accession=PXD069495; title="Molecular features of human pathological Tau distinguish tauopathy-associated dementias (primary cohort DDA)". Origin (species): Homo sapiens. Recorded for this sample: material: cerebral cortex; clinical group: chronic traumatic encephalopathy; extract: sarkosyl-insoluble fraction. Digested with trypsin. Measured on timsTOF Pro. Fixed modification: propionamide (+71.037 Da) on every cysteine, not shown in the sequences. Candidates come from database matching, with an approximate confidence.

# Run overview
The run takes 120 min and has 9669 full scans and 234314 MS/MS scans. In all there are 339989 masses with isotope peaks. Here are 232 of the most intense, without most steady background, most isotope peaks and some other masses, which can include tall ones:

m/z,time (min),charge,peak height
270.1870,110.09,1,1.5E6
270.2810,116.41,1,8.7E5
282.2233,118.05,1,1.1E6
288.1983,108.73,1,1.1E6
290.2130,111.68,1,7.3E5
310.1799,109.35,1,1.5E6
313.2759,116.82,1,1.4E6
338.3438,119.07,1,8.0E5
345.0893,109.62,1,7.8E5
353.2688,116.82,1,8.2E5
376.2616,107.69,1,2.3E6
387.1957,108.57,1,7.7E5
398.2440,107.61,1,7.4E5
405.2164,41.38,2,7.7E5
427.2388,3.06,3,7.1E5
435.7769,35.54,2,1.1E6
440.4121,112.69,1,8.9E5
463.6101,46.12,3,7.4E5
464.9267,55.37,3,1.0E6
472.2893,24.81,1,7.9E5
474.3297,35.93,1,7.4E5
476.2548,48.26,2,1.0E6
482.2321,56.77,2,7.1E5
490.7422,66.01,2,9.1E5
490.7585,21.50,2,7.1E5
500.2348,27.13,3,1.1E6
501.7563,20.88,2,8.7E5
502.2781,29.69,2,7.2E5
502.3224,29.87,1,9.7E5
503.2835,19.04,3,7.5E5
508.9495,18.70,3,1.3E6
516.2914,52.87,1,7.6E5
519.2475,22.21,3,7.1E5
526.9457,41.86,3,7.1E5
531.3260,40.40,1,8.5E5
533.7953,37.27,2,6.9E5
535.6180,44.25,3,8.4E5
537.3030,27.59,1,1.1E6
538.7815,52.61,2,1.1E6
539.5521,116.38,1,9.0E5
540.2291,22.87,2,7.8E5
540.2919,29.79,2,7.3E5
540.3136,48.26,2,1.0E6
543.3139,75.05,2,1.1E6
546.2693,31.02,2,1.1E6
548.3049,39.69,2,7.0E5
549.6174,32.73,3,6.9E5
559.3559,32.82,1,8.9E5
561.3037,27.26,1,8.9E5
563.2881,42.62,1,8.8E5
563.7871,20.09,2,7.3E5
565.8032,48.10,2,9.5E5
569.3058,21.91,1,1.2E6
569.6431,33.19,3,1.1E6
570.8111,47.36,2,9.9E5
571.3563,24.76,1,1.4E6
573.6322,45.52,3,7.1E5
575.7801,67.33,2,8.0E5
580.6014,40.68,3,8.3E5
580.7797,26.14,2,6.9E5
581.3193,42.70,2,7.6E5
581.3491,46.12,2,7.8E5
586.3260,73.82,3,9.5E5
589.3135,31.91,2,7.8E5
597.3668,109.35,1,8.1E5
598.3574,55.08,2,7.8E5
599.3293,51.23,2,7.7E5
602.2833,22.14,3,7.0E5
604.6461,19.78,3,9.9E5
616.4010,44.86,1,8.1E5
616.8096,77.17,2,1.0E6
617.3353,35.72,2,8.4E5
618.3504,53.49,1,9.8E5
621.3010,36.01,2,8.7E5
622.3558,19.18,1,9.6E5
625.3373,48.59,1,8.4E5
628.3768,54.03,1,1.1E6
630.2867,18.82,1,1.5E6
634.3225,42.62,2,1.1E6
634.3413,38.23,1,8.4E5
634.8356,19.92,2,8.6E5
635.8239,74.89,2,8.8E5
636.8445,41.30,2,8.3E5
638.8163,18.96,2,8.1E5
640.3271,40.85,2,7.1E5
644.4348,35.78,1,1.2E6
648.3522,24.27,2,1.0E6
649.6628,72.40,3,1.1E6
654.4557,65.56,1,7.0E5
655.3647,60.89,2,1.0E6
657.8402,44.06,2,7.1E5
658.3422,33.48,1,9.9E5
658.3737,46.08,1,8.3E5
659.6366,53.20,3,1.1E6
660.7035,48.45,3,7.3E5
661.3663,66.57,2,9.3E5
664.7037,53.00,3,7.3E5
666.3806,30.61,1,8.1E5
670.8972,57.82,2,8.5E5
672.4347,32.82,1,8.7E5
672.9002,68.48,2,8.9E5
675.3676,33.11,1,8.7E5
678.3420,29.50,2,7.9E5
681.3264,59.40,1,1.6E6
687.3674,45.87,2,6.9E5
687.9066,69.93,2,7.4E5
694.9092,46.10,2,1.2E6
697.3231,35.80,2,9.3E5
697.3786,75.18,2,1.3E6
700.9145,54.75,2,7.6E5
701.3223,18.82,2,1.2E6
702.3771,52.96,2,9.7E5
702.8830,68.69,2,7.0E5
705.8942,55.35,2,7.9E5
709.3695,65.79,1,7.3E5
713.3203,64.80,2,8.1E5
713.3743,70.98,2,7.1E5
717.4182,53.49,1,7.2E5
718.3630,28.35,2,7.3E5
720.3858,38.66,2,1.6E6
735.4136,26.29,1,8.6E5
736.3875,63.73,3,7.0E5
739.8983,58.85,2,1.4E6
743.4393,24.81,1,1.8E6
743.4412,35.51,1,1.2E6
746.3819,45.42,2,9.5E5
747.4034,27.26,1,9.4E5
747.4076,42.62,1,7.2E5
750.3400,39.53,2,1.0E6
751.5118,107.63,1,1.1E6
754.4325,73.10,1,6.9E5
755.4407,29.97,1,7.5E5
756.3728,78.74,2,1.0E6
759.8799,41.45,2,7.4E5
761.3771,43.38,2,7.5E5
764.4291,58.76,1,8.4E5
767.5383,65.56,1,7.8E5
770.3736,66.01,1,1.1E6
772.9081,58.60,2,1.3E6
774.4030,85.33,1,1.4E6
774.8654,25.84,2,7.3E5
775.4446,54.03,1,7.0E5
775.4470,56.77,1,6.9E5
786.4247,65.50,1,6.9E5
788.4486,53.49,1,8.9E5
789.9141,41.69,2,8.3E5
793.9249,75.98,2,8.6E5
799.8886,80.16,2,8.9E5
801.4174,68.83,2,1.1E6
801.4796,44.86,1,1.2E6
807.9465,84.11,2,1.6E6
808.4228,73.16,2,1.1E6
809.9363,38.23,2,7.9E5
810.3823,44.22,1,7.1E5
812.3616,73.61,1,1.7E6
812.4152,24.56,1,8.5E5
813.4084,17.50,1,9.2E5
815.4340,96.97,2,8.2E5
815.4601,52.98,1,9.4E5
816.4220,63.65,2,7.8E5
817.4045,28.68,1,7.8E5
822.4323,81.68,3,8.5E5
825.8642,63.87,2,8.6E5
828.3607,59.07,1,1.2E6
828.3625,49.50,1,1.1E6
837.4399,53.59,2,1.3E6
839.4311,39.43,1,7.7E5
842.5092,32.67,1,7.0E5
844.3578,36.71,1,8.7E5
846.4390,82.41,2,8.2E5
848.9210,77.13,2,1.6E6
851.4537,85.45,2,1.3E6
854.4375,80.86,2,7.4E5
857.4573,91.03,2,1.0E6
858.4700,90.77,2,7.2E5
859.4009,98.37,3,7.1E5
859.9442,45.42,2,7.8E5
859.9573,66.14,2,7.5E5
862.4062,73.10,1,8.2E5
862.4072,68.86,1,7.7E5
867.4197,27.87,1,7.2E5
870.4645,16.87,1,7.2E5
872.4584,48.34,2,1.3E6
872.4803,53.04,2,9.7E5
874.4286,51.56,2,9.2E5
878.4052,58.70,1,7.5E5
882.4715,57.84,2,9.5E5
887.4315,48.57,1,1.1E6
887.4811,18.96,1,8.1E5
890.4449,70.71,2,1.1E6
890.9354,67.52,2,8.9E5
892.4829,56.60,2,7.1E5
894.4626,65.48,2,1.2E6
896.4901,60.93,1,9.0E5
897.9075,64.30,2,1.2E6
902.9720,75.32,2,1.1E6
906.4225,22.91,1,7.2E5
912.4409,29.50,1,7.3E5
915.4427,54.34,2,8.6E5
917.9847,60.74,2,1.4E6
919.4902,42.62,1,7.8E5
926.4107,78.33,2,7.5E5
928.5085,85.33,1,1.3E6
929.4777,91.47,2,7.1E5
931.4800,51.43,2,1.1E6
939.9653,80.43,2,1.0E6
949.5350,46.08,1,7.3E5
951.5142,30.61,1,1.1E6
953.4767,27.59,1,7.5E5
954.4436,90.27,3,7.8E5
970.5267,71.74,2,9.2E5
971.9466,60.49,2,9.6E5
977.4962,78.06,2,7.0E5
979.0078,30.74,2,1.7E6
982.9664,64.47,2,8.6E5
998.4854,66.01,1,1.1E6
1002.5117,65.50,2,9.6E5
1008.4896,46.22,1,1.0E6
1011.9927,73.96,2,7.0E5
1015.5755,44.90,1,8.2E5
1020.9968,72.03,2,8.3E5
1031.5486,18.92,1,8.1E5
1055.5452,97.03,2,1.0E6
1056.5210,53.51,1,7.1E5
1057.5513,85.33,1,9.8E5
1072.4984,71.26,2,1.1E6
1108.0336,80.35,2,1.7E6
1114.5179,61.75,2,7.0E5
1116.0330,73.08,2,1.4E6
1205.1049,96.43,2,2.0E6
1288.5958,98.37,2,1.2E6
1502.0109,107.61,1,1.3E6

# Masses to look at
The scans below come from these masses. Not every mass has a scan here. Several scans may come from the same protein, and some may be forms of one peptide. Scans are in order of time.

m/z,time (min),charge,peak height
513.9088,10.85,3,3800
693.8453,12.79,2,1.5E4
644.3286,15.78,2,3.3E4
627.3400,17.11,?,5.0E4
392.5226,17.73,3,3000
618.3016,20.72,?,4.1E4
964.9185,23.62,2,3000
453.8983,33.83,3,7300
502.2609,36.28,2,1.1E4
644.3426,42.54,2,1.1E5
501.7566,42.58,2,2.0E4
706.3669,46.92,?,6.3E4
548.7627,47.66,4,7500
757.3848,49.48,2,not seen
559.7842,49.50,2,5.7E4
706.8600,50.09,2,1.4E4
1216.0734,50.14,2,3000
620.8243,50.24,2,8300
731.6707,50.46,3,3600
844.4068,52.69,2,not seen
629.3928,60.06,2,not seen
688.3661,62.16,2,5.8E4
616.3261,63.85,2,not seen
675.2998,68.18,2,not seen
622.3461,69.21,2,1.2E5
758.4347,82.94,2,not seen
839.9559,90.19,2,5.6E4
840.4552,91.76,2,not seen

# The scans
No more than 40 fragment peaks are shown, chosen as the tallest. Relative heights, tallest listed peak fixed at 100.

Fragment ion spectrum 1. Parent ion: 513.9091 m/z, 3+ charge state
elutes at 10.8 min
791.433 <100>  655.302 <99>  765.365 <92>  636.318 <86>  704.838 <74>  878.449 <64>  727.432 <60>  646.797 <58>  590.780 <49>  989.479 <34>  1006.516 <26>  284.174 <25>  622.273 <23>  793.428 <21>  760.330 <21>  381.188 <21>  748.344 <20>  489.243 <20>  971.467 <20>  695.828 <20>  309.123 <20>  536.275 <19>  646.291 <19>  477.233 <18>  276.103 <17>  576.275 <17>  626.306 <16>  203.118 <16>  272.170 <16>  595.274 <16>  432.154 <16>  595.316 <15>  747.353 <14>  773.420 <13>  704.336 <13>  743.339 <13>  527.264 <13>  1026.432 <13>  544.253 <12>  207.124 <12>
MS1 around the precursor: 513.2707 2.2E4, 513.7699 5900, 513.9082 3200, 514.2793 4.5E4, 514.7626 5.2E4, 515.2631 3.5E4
Candidates, best first: {"MVECQLETHNHK": "99%"}
Labelled peaks:
- 284.17: y2+
- 636.32: y5+
- 765.37: y6+
- 878.45: y7+
- 1006.52: y8+
- 590.78: y9++
- 655.30: y10++
- 704.84: y11++
- 381.19: y3-NH3+
- 747.35: y6-H2O+
- 748.34: y6-NH3+
- 989.48: y8-NH3+
- 646.29: y10-H2O++
- 695.83: y11-H2O++
- 432.15: internal ECQ

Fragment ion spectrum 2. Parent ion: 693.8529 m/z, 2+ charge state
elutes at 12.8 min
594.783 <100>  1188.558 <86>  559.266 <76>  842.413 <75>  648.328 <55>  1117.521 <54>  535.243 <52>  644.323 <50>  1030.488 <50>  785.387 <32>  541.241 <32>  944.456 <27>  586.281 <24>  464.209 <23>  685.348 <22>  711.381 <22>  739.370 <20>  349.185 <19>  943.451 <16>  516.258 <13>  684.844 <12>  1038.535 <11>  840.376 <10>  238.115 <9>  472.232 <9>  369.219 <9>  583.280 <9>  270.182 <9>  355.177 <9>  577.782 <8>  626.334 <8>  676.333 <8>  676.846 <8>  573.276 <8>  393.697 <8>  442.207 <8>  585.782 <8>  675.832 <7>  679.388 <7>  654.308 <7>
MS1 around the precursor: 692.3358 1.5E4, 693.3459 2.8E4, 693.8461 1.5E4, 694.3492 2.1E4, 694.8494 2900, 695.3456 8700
Candidates, best first: {"VVASSTGHLADSSR": "99%"}
Labelled peaks:
- 349.19: y3+
- 464.21: y4+
- 535.24: y5+
- 648.33: y6+
- 785.39: y7+
- 842.41: y8+
- 943.45: y9+
- 472.23: y9++
- 1030.49: y10+
- 1117.52: y11+
- 559.27: y11++
- 1188.56: y12+
- 594.78: y12++
- 644.32: y13++
- 270.18: b3+
- 739.37: b8+
- 1038.54: b11+
- 585.78: y12-H2O++
- 586.28: y12-NH3++
- 711.38: a8+
- 684.84: p-H2O++
- 685.35: p-NH3++

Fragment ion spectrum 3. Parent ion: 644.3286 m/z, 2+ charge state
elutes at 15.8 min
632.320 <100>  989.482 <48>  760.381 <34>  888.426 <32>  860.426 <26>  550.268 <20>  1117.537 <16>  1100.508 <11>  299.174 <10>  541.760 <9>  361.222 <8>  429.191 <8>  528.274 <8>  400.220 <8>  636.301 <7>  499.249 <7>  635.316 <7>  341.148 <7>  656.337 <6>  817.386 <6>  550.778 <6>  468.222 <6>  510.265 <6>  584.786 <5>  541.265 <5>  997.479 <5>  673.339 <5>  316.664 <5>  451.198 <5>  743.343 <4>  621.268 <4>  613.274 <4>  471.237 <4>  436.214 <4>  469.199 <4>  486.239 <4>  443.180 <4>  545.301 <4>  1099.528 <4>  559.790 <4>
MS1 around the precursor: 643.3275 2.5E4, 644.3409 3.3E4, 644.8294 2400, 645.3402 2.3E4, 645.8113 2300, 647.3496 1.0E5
Candidates, best first: {"AVQTQQPCSVR": "99%"}
Labelled peaks:
- 361.22: y3+
- 632.32: y5+
- 316.66: y5++
- 760.38: y6+
- 888.43: y7+
- 989.48: y8+
- 1117.54: y9+
- 299.17: b3+
- 400.22: b4+
- 528.27: b5+
- 656.34: b6+
- 743.34: y6-NH3+
- 436.21: y7-NH3++
- 486.24: y8-H2O++
- 1099.53: y9-H2O+
- 1100.51: y9-NH3+
- 550.27: y9-H2O++
- 510.27: b5-H2O+
- 635.32: p-H2O++

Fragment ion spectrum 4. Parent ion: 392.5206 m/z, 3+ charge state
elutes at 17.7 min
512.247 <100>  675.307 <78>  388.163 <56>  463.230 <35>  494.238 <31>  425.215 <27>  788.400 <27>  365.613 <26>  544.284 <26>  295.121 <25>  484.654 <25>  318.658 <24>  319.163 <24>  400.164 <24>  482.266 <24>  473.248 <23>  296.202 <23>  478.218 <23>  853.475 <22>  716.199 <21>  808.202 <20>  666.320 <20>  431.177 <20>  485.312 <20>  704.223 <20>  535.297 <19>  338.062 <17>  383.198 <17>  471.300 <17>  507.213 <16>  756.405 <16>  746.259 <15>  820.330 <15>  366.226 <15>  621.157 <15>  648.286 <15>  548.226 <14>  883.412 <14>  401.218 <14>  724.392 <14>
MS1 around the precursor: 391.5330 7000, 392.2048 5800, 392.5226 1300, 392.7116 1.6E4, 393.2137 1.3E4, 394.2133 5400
Candidates, best first: {"YSHIYSSYR": "99%"}
Labelled peaks:
- 425.22: y3+
- 512.25: y4+
- 675.31: y5+
- 788.40: y6+
- 463.23: y7++
- 388.16: b3+
- 494.24: y4-H2O+

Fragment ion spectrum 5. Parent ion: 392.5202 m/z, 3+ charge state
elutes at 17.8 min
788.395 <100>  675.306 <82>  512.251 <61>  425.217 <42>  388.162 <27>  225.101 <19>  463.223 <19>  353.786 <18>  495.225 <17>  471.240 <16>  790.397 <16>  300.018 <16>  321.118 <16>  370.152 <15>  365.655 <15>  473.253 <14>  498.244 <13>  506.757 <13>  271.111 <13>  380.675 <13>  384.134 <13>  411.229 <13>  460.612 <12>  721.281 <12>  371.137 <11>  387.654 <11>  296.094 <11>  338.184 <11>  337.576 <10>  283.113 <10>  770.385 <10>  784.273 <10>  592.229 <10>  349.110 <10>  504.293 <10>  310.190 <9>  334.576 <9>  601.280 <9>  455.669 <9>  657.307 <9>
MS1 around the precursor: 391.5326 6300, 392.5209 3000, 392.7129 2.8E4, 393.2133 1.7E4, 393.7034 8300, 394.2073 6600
The same precursor as scan 4 and at about the same time. Recurring here: that scan's b3+, y3+, y4+, y5+, y6+ and y7++.
Candidates, best first: {"YSHIYSSYR": "99%"}
Labelled peaks:
- 338.18: y2+
- 425.22: y3+
- 512.25: y4+
- 675.31: y5+
- 788.40: y6+
- 463.22: y7++
- 388.16: b3+
- 495.23: y4-NH3+
- 657.31: y5-H2O+
- 770.39: y6-H2O+
- 370.15: b3-H2O+
- 225.10: internal SH

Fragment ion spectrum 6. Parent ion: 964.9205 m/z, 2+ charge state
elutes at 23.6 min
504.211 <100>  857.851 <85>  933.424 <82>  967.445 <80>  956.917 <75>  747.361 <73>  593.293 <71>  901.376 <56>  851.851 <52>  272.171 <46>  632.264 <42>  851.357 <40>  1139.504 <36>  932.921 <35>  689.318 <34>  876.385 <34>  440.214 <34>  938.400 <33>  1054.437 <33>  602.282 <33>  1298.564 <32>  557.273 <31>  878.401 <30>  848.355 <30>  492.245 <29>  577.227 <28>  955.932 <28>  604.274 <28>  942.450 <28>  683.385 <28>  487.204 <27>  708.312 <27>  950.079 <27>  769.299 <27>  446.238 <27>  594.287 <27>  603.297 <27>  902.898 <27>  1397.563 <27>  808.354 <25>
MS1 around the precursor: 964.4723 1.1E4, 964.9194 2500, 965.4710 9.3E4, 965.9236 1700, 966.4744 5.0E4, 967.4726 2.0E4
Candidates, best first: {"GAVM[Oxidation]EQGTSSSMTAESSPR": "90%"}
Labelled peaks:
- 272.17: y2+
- 446.24: y4+
- 747.36: y7+
- 878.40: y8+
- 1139.50: y11+
- 851.36: y16++
- 504.21: b5+
- 632.26: b6+
- 557.27: y5-H2O+
- 440.21: b5-CH4SO+
- 604.27: a6+
- 932.92: p-CH4SO++
- 851.85: y16++ iso1

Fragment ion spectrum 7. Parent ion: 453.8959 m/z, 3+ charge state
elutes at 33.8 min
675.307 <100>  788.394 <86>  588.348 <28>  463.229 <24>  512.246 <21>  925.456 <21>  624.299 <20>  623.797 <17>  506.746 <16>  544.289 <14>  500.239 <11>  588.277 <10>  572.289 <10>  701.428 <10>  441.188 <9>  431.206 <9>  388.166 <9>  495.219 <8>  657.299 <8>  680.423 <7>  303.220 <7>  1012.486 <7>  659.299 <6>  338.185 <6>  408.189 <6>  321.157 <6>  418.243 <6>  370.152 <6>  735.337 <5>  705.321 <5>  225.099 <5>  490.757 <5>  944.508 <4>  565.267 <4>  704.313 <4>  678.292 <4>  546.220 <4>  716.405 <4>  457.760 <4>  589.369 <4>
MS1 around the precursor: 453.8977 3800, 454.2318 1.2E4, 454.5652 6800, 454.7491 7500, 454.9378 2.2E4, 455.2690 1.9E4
Against scan 4, this peptide measures about 184.13 Da heavier. Shared peaks include scan 4's y4+, y5+, y6+ and y7++.
Candidates, best first: {"IAYSHIYSSYR": "99%"}
Labelled peaks:
- 338.19: y2+
- 512.25: y4+
- 675.31: y5+
- 788.39: y6+
- 925.46: y7+
- 463.23: y7++
- 1012.49: y8+
- 506.75: y8++
- 588.28: y9++
- 623.80: y10++
- 321.16: y2-NH3+
- 408.19: y3-NH3+
- 495.22: y4-NH3+
- 657.30: y5-H2O+
- 225.10: internal SH
- 624.30: y10++ iso1

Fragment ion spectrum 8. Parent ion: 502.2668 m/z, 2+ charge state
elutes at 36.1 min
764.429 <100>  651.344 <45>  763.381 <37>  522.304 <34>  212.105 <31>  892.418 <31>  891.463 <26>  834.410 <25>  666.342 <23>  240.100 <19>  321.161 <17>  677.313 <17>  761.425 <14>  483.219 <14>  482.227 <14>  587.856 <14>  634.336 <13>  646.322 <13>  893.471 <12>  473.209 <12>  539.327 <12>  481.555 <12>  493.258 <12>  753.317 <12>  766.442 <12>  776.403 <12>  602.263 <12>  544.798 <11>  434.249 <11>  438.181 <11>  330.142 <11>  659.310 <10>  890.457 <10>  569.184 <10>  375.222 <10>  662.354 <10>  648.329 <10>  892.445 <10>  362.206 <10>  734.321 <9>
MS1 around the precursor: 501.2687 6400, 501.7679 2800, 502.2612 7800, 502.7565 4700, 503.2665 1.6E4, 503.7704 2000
Candidates, best first: {"QE[Dehydrated]IEALYR": "70%"}
Labelled peaks:
- 522.30: y4+
- 651.34: y5+
- 764.43: y6+
- 240.10: b2+
- 482.23: b4+
- 666.34: b6+
- 321.16: y2-NH3+
- 648.33: b6-H2O+
- 212.11: a2+
- 493.26: p-H2O++

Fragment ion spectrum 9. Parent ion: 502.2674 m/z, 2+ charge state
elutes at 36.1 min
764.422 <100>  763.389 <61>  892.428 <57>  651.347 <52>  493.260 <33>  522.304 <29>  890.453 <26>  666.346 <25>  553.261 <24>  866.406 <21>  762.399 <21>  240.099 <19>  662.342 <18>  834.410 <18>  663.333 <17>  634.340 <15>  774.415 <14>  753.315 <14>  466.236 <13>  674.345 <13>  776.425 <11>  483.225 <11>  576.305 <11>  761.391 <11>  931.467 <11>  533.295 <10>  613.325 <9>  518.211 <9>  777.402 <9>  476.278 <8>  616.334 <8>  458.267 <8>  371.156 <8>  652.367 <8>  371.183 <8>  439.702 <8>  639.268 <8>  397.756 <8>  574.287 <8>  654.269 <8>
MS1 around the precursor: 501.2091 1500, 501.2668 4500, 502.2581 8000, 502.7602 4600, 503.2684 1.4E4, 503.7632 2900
Candidates, best first: {"QE[Dehydrated]IEALYR": "90%"}
Labelled peaks:
- 522.30: y4+
- 651.35: y5+
- 764.42: y6+
- 240.10: b2+
- 553.26: b5+
- 666.35: b6+
- 493.26: p-H2O++

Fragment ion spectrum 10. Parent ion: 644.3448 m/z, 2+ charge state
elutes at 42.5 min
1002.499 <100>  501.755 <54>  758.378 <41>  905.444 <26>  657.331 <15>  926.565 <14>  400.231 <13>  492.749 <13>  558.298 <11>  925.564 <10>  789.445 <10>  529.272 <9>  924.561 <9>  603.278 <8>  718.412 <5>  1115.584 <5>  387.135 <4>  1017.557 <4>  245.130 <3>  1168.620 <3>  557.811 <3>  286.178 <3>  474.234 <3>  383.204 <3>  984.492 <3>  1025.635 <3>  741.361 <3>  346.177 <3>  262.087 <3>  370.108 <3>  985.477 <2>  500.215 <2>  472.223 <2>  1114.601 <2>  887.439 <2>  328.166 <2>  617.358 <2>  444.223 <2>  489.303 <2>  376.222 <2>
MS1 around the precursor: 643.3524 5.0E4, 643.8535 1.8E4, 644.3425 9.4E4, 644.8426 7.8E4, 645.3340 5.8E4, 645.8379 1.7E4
Candidates, best first: {"TAIPFTQEPQR": "99%"}
Labelled peaks:
- 400.23: y3+
- 529.27: y4+
- 657.33: y5+
- 758.38: y6+
- 905.44: y7+
- 1002.50: y8+
- 501.76: y8++
- 1115.58: y9+
- 558.30: y9++
- 286.18: b3+
- 383.20: y3-NH3+
- 741.36: y6-NH3+
- 887.44: y7-H2O+
- 444.22: y7-H2O++
- 984.49: y8-H2O+
- 985.48: y8-NH3+
- 492.75: y8-H2O++
- 1168.62: y10-H2O+
- 245.13: internal PF
- 328.17: internal PFT-H2O
- 346.18: internal PFT
- 474.23: internal PFTQ
- 603.28: internal PFTQE
Apparently also in the isolation window: CPDIATQLAGTK [z=2] - y4+ 376.22, b3+ 387.14, y5+ 489.30, b4+ 500.22, y6+ 617.36, y7+ 718.41, y8+ 789.45, y10+ 1017.56

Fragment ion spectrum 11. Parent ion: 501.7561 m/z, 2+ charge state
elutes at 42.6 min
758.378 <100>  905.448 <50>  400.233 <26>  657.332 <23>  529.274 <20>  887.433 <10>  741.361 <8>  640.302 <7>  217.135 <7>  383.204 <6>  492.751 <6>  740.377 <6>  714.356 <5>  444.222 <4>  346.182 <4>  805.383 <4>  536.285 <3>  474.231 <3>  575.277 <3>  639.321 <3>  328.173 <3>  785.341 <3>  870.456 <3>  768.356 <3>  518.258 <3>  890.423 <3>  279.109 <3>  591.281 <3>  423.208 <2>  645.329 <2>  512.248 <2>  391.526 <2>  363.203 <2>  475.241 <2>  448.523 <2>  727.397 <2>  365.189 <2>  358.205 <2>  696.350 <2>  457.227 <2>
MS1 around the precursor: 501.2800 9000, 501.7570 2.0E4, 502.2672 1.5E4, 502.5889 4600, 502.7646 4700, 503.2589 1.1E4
Against scan 10, the neutral mass is about 285.18 Da lighter. The peaks in common include that scan's y3+, y4+, y5+, y6+ and y7+.
Candidates, best first: {"PFTQEPQR": "99%"}
Labelled peaks:
- 400.23: y3+
- 529.27: y4+
- 657.33: y5+
- 758.38: y6+
- 905.45: y7+
- 474.23: b4+
- 383.20: y3-NH3+
- 512.25: y4-NH3+
- 639.32: y5-H2O+
- 640.30: y5-NH3+
- 740.38: y6-H2O+
- 741.36: y6-NH3+
- 887.43: y7-H2O+
- 444.22: y7-H2O++
- 217.14: a2+
- 492.75: p-H2O++

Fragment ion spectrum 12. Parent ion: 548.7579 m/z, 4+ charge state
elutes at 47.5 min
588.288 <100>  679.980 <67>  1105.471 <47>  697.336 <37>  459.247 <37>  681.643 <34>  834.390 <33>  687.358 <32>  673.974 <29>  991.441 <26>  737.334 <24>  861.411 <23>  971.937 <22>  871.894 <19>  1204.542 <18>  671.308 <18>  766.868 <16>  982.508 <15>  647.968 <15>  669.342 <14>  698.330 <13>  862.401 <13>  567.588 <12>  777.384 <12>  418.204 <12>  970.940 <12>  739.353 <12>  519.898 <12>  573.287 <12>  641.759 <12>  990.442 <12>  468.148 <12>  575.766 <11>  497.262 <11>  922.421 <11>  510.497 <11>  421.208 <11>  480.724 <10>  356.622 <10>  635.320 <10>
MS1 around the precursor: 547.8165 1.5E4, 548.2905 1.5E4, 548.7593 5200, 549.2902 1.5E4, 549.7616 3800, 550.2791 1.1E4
Candidates, best first: {"GPPPTNGVMHVDECVEFHR": "99%"}
Labelled peaks:
- 459.25: y3+
- 588.29: y4+
- 687.36: y5+
- 861.41: y6+
- 990.44: y7+
- 1105.47: y8+
- 1204.54: y9+
- 671.31: y10++
- 871.89: y14++
- 922.42: y15++
- 970.94: y16++
- 679.98: y17+++
- 669.34: y5-H2O+
- 834.39: b9-NH3+

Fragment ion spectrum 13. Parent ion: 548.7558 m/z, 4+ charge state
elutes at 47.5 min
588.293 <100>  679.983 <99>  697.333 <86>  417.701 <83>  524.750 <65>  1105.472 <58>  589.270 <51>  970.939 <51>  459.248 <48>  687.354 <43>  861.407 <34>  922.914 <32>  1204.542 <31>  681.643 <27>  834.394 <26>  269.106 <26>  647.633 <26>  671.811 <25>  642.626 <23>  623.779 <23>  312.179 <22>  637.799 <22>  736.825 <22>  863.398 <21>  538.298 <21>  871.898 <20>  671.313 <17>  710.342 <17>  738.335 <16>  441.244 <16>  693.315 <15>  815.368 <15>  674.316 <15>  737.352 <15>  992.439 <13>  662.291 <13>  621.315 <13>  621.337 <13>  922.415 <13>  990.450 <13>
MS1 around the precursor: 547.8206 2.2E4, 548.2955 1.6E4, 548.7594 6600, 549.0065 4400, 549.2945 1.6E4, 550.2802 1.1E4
Same precursor as scan 12 and at about the same time. Shared peaks include that scan's y7+, y8+, y9+, y10++, y14++, y15++, y16++ and y17+++.
Candidates, best first: {"GPPPTNGVMHVDECVEFHR": "99%"}
Labelled peaks:
- 312.18: y2+
- 459.25: y3+
- 588.29: y4+
- 687.35: y5+
- 861.41: y6+
- 990.45: y7+
- 1105.47: y8+
- 1204.54: y9+
- 671.31: y10++
- 736.83: y11++
- 871.90: y14++
- 922.42: y15++
- 970.94: y16++
- 647.63: y16+++
- 679.98: y17+++
- 662.29: y10-H2O++
- 834.39: b9-NH3+
- 269.11: internal MH
- 671.81: y10++ iso1

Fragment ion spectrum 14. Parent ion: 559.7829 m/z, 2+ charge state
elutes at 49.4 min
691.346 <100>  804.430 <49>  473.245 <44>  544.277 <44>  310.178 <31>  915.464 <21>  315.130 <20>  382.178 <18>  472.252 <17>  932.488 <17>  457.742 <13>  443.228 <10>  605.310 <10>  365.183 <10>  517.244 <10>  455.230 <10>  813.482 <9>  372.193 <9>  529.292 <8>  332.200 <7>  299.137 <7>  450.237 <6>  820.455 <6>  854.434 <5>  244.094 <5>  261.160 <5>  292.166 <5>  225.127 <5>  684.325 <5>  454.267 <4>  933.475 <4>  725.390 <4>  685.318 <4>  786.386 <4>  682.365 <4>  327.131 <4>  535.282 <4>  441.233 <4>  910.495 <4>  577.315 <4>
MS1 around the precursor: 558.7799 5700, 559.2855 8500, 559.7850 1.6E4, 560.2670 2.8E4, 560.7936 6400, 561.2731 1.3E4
Candidates, best first: {"ADQIFAYYK": "99%"}
Labelled peaks:
- 310.18: y2+
- 473.25: y3+
- 544.28: y4+
- 691.35: y5+
- 804.43: y6+
- 932.49: y7+
- 315.13: b3+
- 292.17: y2-H2O+
- 455.23: y3-H2O+
- 915.46: y7-NH3+
- 244.09: internal DQ
- 261.16: internal IF
- 332.20: internal IFA
- 382.18: internal FAY

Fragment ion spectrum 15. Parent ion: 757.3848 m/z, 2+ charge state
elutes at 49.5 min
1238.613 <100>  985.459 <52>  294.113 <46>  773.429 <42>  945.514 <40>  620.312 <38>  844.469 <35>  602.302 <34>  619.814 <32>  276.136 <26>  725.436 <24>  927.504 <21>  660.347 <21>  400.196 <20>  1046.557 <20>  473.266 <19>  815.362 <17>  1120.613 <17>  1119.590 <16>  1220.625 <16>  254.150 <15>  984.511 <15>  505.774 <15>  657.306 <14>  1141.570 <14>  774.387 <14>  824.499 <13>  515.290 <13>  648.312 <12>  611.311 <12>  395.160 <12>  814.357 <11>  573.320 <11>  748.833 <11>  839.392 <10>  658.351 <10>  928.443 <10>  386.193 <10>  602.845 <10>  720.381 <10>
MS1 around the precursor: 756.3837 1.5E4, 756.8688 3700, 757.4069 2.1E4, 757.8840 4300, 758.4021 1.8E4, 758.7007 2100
Candidates, best first: {"FQPPIHQSLATTC": "65%"}
Labelled peaks:
- 294.11: y2+
- 395.16: y3+
- 1141.57: y10+
- 1238.61: y11+
- 619.81: y11++
- 276.14: b2+
- 720.38: b6+
- 1119.59: b10+
- 1220.63: b11+
- 648.31: y6-H2O+
- 611.31: y11-NH3++
- 602.30: b11-NH3++
- 660.35: internal PPIHQS
- 620.31: y11++ iso1

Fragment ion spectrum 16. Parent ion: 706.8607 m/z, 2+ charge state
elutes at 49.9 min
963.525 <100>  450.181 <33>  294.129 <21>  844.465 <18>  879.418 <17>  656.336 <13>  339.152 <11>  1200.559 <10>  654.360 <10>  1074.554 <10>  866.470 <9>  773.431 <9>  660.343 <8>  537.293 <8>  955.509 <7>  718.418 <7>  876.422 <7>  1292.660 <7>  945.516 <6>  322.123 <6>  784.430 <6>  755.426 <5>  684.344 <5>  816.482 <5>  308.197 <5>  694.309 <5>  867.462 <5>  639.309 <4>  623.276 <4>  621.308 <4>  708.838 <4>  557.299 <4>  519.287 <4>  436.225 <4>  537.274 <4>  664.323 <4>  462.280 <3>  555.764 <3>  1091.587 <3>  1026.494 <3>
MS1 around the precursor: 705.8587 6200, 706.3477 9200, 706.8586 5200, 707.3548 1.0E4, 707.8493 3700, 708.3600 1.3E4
Candidates, best first: {"CFQPPIHQSLAT": "90%"}
Labelled peaks:
- 656.34: y6+
- 866.47: y8+
- 963.53: y9+
- 1091.59: y10+
- 322.12: b2+
- 450.18: b3+
- 639.31: y6-NH3+
- 945.52: y9-H2O+
- 1074.55: y10-NH3+
- 537.29: y10-H2O++
- 876.42: b7-H2O+
- 294.13: a2+
- 308.20: internal PPI
- 660.34: internal PPIHQS

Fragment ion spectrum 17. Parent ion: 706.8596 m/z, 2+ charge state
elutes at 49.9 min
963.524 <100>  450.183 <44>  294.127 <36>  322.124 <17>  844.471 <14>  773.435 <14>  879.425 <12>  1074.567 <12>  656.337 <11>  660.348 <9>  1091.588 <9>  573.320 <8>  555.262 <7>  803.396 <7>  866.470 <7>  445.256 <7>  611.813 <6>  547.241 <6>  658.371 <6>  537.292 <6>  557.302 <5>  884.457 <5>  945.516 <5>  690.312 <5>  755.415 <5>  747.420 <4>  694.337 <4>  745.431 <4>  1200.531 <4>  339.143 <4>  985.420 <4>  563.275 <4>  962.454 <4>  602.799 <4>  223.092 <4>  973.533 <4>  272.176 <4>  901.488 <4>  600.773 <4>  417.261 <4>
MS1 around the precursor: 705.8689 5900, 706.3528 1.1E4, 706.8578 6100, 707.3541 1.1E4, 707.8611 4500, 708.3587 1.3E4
The same precursor as scan 16 and at about the same time. Recurring here: scan 16's b2+, b3+, y6+, y8+, y9+ and y10+.
Candidates, best first: {"CFQPPIHQSLAT": "99%"}
Labelled peaks:
- 656.34: y6+
- 866.47: y8+
- 963.52: y9+
- 1091.59: y10+
- 322.12: b2+
- 450.18: b3+
- 547.24: b4+
- 555.26: b9++
- 611.81: b10++
- 945.52: y9-H2O+
- 1074.57: y10-NH3+
- 537.29: y10-H2O++
- 602.80: b10-H2O++
- 294.13: a2+
- 445.26: internal PPIH
- 573.32: internal PPIHQ
- 660.35: internal PPIHQS

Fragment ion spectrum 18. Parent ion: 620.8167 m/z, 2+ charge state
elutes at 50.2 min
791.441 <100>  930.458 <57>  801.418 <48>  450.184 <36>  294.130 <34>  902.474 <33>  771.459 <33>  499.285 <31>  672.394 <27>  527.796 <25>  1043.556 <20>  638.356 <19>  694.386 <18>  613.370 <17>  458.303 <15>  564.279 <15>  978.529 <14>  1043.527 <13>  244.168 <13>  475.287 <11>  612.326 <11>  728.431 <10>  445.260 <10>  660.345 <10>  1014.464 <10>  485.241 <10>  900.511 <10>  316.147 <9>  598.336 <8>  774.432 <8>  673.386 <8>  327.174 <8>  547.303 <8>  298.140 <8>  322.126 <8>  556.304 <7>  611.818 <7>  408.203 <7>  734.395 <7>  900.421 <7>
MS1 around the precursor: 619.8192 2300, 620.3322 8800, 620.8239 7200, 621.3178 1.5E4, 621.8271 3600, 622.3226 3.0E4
Compared with scan 17, the neutral mass is about 172.09 Da lighter. The peaks in common include that scan's b2+ and b3+. Moved by the same mass: scan 17's y8+ to 694.39 (y6+ here), y9+ to 791.44 (y7+ here).
Candidates, best first: {"CFQPPIHQSL": "55%"}
Labelled peaks:
- 694.39: y6+
- 791.44: y7+
- 322.13: b2+
- 450.18: b3+
- 902.47: y8-NH3+
- 294.13: a2+
- 660.35: internal PPIHQS

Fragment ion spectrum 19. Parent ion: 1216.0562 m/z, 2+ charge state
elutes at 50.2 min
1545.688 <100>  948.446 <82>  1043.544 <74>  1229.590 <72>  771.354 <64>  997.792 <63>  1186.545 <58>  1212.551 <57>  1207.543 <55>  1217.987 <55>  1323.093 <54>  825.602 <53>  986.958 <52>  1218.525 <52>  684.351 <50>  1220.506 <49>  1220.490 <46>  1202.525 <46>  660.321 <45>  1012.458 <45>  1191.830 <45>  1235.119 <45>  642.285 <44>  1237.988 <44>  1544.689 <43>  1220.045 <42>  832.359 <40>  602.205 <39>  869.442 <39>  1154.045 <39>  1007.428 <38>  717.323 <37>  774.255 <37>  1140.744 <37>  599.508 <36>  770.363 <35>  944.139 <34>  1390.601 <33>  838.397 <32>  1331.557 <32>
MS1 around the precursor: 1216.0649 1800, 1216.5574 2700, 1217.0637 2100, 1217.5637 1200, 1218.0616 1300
Candidates, best first: {"AQTASSIEVGVGEPVSSDSGDEGPR": "90%"}
Labelled peaks:
- 717.32: y7+
- 832.36: y8+
- 1202.53: y12+
- 1331.56: y13+
- 1544.69: y16+
- 986.96: y20++
- 1043.54: b11+
- 1229.59: b13+
- 770.36: b8-H2O+
- 771.35: b8-NH3+
- 869.44: b9-H2O+
- 1212.55: b13-NH3+
- 1207.54: p-NH3++

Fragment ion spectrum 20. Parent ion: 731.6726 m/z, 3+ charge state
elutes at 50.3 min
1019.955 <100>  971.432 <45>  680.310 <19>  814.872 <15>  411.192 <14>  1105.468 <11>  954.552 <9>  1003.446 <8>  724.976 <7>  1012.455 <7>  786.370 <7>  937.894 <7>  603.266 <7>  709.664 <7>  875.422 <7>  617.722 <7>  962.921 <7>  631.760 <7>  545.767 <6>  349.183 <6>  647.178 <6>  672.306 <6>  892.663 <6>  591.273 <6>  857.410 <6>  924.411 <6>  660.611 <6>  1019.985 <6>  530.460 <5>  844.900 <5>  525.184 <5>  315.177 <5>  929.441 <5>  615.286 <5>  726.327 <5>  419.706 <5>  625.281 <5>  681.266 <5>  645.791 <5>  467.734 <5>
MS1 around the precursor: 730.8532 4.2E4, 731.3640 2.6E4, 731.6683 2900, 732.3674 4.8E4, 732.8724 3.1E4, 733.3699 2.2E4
Relative to scan 12, the neutral mass is about 0.99 Da heavier. The peaks in common include that scan's y8+. Moved by the same mass, divided by the ion's charge: scan 12's y16++ to 971.43, y17+++ to 680.31.
Candidates, best first: {"GPPPTN[Deamidated]GVMHVDECVEFHR": "70%"}
Labelled peaks:
- 1105.47: y8+
- 786.37: y12++
- 814.87: y13++
- 971.43: y16++
- 1019.96: y17++
- 680.31: y17+++
- 349.18: b4+
- 962.92: y16-NH3++

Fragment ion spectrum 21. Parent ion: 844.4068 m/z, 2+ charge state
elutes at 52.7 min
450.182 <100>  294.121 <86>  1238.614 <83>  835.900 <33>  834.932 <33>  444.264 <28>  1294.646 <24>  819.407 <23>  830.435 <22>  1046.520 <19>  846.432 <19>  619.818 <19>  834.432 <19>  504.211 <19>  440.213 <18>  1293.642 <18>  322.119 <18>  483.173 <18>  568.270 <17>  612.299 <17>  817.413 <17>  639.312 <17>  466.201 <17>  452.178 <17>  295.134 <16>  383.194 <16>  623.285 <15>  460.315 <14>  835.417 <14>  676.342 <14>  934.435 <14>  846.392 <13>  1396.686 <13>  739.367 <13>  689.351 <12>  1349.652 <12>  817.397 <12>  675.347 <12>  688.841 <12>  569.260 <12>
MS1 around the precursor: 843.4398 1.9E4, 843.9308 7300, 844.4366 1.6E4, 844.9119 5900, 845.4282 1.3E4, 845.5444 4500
Compared with scan 16, this peptide measures about 275.09 Da heavier. The peaks in common include scan 16's b2+ and b3+. Shifted by that mass: scan 16's y9+ to 1238.61 (y11+ here).
Candidates, best first: {"CFQPPIHQSLATTC": "90%"}
Labelled peaks:
- 466.20: y4+
- 1238.61: y11+
- 619.82: y11++
- 322.12: b2+
- 450.18: b3+
- 1293.64: b11+
- 1349.65: y12-NH3+
- 739.37: b6-H2O+
- 688.84: b12-H2O++
- 294.12: a2+
- 835.90: p-NH3++
- 1294.65: b11+ iso1

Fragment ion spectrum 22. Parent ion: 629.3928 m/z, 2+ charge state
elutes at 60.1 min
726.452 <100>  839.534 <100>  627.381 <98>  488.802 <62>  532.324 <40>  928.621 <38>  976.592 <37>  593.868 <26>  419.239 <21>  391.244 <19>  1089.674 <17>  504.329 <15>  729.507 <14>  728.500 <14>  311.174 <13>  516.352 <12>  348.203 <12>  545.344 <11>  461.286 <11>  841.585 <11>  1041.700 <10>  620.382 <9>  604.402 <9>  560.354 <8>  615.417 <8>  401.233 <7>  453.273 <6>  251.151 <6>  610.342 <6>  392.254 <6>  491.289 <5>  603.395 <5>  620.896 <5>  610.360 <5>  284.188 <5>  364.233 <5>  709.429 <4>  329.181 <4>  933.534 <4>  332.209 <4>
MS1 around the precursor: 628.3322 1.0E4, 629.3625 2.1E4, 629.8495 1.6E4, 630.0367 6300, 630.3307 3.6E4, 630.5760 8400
Candidates, best first: {"APLHLVPLIER": "99%"}
Labelled peaks:
- 627.38: y5+
- 726.45: y6+
- 839.53: y7+
- 976.59: y8+
- 488.80: y8++
- 1089.67: y9+
- 545.34: y9++
- 593.87: y10++
- 419.24: b4+
- 532.32: b5+
- 610.36: y5-NH3+
- 709.43: y6-NH3+
- 401.23: b4-H2O+
- 391.24: a4+
- 504.33: a5+
- 620.38: p-H2O++
- 251.15: internal LH
- 348.20: internal PLH
- 364.23: internal LHL
- 453.27: internal PLIE
- 461.29: internal PLHL
- 560.35: internal PLHLV

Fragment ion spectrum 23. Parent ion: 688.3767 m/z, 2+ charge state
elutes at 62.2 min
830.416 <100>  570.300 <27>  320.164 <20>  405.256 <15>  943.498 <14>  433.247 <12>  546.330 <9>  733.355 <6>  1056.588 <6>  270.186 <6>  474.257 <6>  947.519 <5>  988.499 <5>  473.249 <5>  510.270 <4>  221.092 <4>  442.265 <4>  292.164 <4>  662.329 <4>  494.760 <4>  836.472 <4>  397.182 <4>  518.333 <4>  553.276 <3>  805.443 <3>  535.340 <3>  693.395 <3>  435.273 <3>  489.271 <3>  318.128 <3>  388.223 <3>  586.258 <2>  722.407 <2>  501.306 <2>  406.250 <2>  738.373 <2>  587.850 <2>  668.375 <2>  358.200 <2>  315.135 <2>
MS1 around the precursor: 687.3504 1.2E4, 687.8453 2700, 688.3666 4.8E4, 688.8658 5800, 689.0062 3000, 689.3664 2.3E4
Candidates, best first: {"YGVIIPYPPSNR": "99%"}
Labelled peaks:
- 473.25: y4+
- 570.30: y5+
- 733.36: y6+
- 830.42: y7+
- 943.50: y8+
- 1056.59: y9+
- 221.09: b2+
- 320.16: b3+
- 433.25: b4+
- 546.33: b5+
- 553.28: y5-NH3+
- 292.16: a3+
- 518.33: a5+

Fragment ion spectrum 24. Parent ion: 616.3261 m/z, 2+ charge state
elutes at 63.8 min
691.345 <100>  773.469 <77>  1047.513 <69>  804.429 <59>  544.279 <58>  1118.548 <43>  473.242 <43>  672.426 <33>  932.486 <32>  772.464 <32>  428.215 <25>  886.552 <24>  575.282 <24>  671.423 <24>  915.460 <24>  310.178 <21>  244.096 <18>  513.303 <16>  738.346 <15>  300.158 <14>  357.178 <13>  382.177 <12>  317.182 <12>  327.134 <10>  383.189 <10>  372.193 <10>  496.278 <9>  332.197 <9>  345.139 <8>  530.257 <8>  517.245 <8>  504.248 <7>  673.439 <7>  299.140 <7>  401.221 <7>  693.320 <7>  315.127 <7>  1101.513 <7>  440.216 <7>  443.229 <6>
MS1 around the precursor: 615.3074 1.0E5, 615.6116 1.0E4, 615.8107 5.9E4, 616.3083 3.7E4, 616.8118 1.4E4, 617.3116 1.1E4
Relative to scan 14, this peptide measures about 113.09 Da heavier. Shared peaks include that scan's y2+, y3+, y4+, y5+, y6+ and y7+. Shifted by that mass: that scan's b3+ to 428.22 (b4+ here).
Candidates, best first: {"LADQIFAYYK": "99%"}
Labelled peaks:
- 310.18: y2+
- 473.24: y3+
- 544.28: y4+
- 691.35: y5+
- 804.43: y6+
- 932.49: y7+
- 1047.51: y8+
- 1118.55: y9+
- 300.16: b3+
- 428.22: b4+
- 915.46: y7-NH3+
- 1101.51: y9-NH3+
- 299.14: internal YY-CO
- 327.13: internal YY
- 332.20: internal IFA
- 357.18: internal DQI
- 382.18: internal FAY
- 504.25: internal DQIF
Apparently also in the isolation window: DAGTITGLNVLR [z=2] - b3+ 244.10, b4+ 345.14, y6+ 671.42, y7+ 772.46

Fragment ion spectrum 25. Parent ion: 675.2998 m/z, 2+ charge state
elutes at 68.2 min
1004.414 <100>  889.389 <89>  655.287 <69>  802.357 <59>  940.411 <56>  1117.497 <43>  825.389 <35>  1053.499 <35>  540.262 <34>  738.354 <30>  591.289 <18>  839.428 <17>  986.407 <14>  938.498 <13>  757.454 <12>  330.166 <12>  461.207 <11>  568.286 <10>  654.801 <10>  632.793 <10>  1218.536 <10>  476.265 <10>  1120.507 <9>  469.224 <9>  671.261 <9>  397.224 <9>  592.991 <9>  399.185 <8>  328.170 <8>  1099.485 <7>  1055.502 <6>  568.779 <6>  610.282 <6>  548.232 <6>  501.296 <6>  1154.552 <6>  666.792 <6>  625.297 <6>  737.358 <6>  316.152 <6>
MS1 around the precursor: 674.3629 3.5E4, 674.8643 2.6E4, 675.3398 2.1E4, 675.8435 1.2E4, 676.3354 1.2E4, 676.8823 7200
Candidates, best first: {"MTLDSFDAM[Oxidation]FR": "99%"}
Labelled peaks:
- 469.22: y3+
- 540.26: y4+
- 655.29: y5+
- 802.36: y6+
- 889.39: y7+
- 1004.41: y8+
- 1117.50: y9+
- 1218.54: y10+
- 461.21: b4+
- 548.23: b5+
- 476.27: y4-CH4SO+
- 591.29: y5-CH4SO+
- 738.35: y6-CH4SO+
- 825.39: y7-CH4SO+
- 940.41: y8-CH4SO+
- 986.41: y8-H2O+
- 1053.50: y9-CH4SO+
- 1099.49: y9-H2O+
- 1154.55: y10-CH4SO+
- 328.17: b3-H2O+
- 666.79: p-NH3++
- 316.15: internal LDS
- 330.17: internal TLD

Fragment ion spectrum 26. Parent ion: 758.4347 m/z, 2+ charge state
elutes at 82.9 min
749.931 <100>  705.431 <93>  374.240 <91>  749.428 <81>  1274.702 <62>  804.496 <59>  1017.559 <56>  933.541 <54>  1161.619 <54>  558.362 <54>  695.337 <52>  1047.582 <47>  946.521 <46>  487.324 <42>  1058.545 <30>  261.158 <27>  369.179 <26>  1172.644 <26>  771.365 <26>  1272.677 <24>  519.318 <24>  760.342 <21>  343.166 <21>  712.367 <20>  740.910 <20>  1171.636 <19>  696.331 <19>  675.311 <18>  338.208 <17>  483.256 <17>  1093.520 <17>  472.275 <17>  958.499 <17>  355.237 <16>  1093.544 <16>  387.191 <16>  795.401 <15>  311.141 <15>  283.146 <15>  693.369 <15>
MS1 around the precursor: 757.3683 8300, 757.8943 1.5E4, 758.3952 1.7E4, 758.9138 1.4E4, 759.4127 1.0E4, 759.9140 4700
Candidates, best first: {"QILNNEVFAILNK": "99%"}
Labelled peaks:
- 261.16: y2+
- 374.24: y3+
- 487.32: y4+
- 558.36: y5+
- 705.43: y6+
- 804.50: y7+
- 933.54: y8+
- 1047.58: y9+
- 1161.62: y10+
- 1274.70: y11+
- 355.24: b3+
- 712.37: b6+
- 958.50: b8+
- 338.21: b3-NH3+
- 695.34: b6-NH3+
- 749.43: p-H2O++
- 749.93: p-H2O++ iso1

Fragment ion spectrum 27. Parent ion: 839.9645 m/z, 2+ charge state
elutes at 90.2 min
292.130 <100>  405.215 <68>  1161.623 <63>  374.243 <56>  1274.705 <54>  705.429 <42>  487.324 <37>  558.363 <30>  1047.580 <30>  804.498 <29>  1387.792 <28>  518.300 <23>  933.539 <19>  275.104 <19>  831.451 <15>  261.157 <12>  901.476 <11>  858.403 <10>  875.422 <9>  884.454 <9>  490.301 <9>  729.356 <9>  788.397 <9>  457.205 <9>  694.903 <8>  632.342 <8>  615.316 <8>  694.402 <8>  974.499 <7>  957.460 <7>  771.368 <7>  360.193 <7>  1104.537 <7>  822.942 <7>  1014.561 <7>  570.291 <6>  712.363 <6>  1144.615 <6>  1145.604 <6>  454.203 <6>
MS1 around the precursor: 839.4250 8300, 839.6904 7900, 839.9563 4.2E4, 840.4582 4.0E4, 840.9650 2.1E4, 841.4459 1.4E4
Relative to scan 26, the neutral mass is about 163.06 Da heavier. Recurring here: scan 26's y4+, y5+, y6+, y7+, y8+, y9+, y10+ and y11+. Moved by the same mass: scan 26's b3+ to 518.30 (b4+ here), b6+ to 875.42 (b7+ here).
Candidates, best first: {"YQILNNEVFAILNK": "99%"}
Labelled peaks:
- 261.16: y2+
- 374.24: y3+
- 487.32: y4+
- 558.36: y5+
- 705.43: y6+
- 804.50: y7+
- 933.54: y8+
- 1047.58: y9+
- 1161.62: y10+
- 1274.71: y11+
- 1387.79: y12+
- 694.40: y12++
- 292.13: b2+
- 405.22: b3+
- 518.30: b4+
- 632.34: b5+
- 875.42: b7+
- 974.50: b8+
- 1144.62: y10-NH3+
- 275.10: b2-NH3+
- 615.32: b5-NH3+
- 729.36: b6-NH3+
- 858.40: b7-NH3+
- 957.46: b8-NH3+
- 1104.54: b9-NH3+
- 490.30: a4+
- 831.45: p-NH3++
- 457.21: internal NNEV
- 694.90: y12++ iso1

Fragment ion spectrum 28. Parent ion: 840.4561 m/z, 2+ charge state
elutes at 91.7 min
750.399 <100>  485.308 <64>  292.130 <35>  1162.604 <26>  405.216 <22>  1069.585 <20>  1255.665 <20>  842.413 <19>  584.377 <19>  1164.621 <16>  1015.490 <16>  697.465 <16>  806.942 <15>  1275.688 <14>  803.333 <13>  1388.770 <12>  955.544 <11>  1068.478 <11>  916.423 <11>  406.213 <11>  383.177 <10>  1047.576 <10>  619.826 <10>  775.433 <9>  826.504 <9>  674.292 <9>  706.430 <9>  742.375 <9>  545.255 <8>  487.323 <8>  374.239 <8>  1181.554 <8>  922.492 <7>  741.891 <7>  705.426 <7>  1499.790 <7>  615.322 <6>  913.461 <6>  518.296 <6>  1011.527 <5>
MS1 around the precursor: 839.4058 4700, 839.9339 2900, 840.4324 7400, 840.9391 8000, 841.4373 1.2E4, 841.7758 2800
Relative to scan 27, the neutral mass is about 0.98 Da heavier. The peaks in common include scan 27's b2+, b3+, b4+, y3+, y4+, y6+ and y9+. Moved by the same mass: scan 27's y10+ to 1162.60, y11+ to 1275.69, y12+ to 1388.77.
Candidates, best first: {"YQILN[Deamidated]NEVFAILNK": "95%"}
Labelled peaks:
- 374.24: y3+
- 487.32: y4+
- 705.43: y6+
- 1047.58: y9+
- 1162.60: y10+
- 1275.69: y11+
- 1388.77: y12+
- 292.13: b2+
- 405.22: b3+
- 518.30: b4+
- 1499.79: y13-NH3+
- 750.40: y13-NH3++

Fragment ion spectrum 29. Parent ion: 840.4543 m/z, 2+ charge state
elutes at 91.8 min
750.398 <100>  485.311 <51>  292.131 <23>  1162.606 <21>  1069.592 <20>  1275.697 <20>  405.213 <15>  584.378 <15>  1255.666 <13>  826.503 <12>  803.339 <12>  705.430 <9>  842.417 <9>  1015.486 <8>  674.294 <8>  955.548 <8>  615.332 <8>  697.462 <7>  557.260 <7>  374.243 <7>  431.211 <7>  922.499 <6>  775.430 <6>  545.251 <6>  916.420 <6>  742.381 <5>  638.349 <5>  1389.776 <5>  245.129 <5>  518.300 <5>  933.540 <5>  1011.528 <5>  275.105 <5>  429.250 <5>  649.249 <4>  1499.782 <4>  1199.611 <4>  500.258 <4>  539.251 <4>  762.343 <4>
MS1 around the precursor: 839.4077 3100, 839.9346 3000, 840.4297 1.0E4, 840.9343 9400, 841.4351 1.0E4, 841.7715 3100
Same precursor as scan 28 and at about the same time. A modification may sit on another residue here, which would move the fragments between the two sites. Recurring here: that scan's b2+, b3+, b4+, y3+, y6+, y10+ and y11+.
Candidates, best first: {"YQILNN[Deamidated]EVFAILNK": "50%", "YQILN[Deamidated]NEVFAILNK": "35%"}
Labelled peaks for the leading candidate:
- 374.24: y3+
- 705.43: y6+
- 933.54: y8+
- 1162.61: y10+
- 1275.70: y11+
- 638.35: y11++
- 292.13: b2+
- 405.21: b3+
- 518.30: b4+
- 750.40: y13-NH3++
- 275.11: b2-NH3+

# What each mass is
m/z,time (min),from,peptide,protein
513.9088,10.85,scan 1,MVECQLETHNHK,WNK2
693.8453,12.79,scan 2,VVASSTGHLADSSR,WNK2
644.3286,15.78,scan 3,AVQTQQPCSVR,WNK2
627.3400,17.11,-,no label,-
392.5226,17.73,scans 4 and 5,YSHIYSSYR,CYFIP2
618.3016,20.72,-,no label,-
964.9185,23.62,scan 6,GAVM[Oxidation]EQGTSSSMTAESSPR,WNK2
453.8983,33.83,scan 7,IAYSHIYSSYR,CYFIP2
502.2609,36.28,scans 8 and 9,QE[Dehydrated]IEALYR,WNK2
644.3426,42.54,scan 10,TAIPFTQEPQR,CYFIP2
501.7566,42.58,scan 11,PFTQEPQR,CYFIP2
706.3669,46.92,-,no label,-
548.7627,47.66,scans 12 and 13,GPPPTNGVMHVDECVEFHR,CYFIP2
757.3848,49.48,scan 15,FQPPIHQSLATTC (uncertain),"CYFIP2, if the peptide is right"
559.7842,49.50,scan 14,ADQIFAYYK,CYFIP2 (or a close relative)
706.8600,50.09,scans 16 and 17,CFQPPIHQSLAT,CYFIP2
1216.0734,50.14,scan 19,AQTASSIEVGVGEPVSSDSGDEGPR,WNK2
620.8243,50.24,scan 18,CFQPPIHQSL (uncertain),"CYFIP2 (or a close relative), if the peptide is right"
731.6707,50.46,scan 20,GPPPTN[Deamidated]GVMHVDECVEFHR (uncertain),"CYFIP2, if the peptide is right"
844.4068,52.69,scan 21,CFQPPIHQSLATTC,CYFIP2
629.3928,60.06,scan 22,APLHLVPLIER,CYFIP2 (or a close relative)
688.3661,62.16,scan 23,YGVIIPYPPSNR,CYFIP2
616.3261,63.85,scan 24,LADQIFAYYK,CYFIP2 (or a close relative)
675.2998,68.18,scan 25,MTLDSFDAM[Oxidation]FR,CYFIP2
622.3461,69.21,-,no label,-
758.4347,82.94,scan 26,QILNNEVFAILNK,CYFIP2
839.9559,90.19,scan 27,YQILNNEVFAILNK,CYFIP2
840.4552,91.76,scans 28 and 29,YQILN[Deamidated]NEVFAILNK,CYFIP2

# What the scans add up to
- Scans 1, 2, 3, 6, 9 and 19: 6 peptides of Serine/threonine-protein kinase WNK2 (WNK2, Q9Y3S1). These scans cover residues 1201-1212, 1670-1688, 1828-1852, 1954-1961, 2006-2019 and 2044-2054 of its 2297 residues. Scan 8 may belong here too.
- Scans 4, 5, 7, 10, 11, 12, 13, 14, 16, 17, 21, 22, 23, 24, 25, 26, 27, 28 and 29: 14 peptides of Cytoplasmic FMR1-interacting protein 2 (CYFIP2, Q96F07). These scans cover residues 730-739, 758-769, 840-850, 891-901, 920-930, 1079-1089, 1135-1153, 1235-1248 and 1265-1278 of its 1278 residues. 3 of the peptides could also come from a close relative. Scans 15, 18 and 20 may belong here too.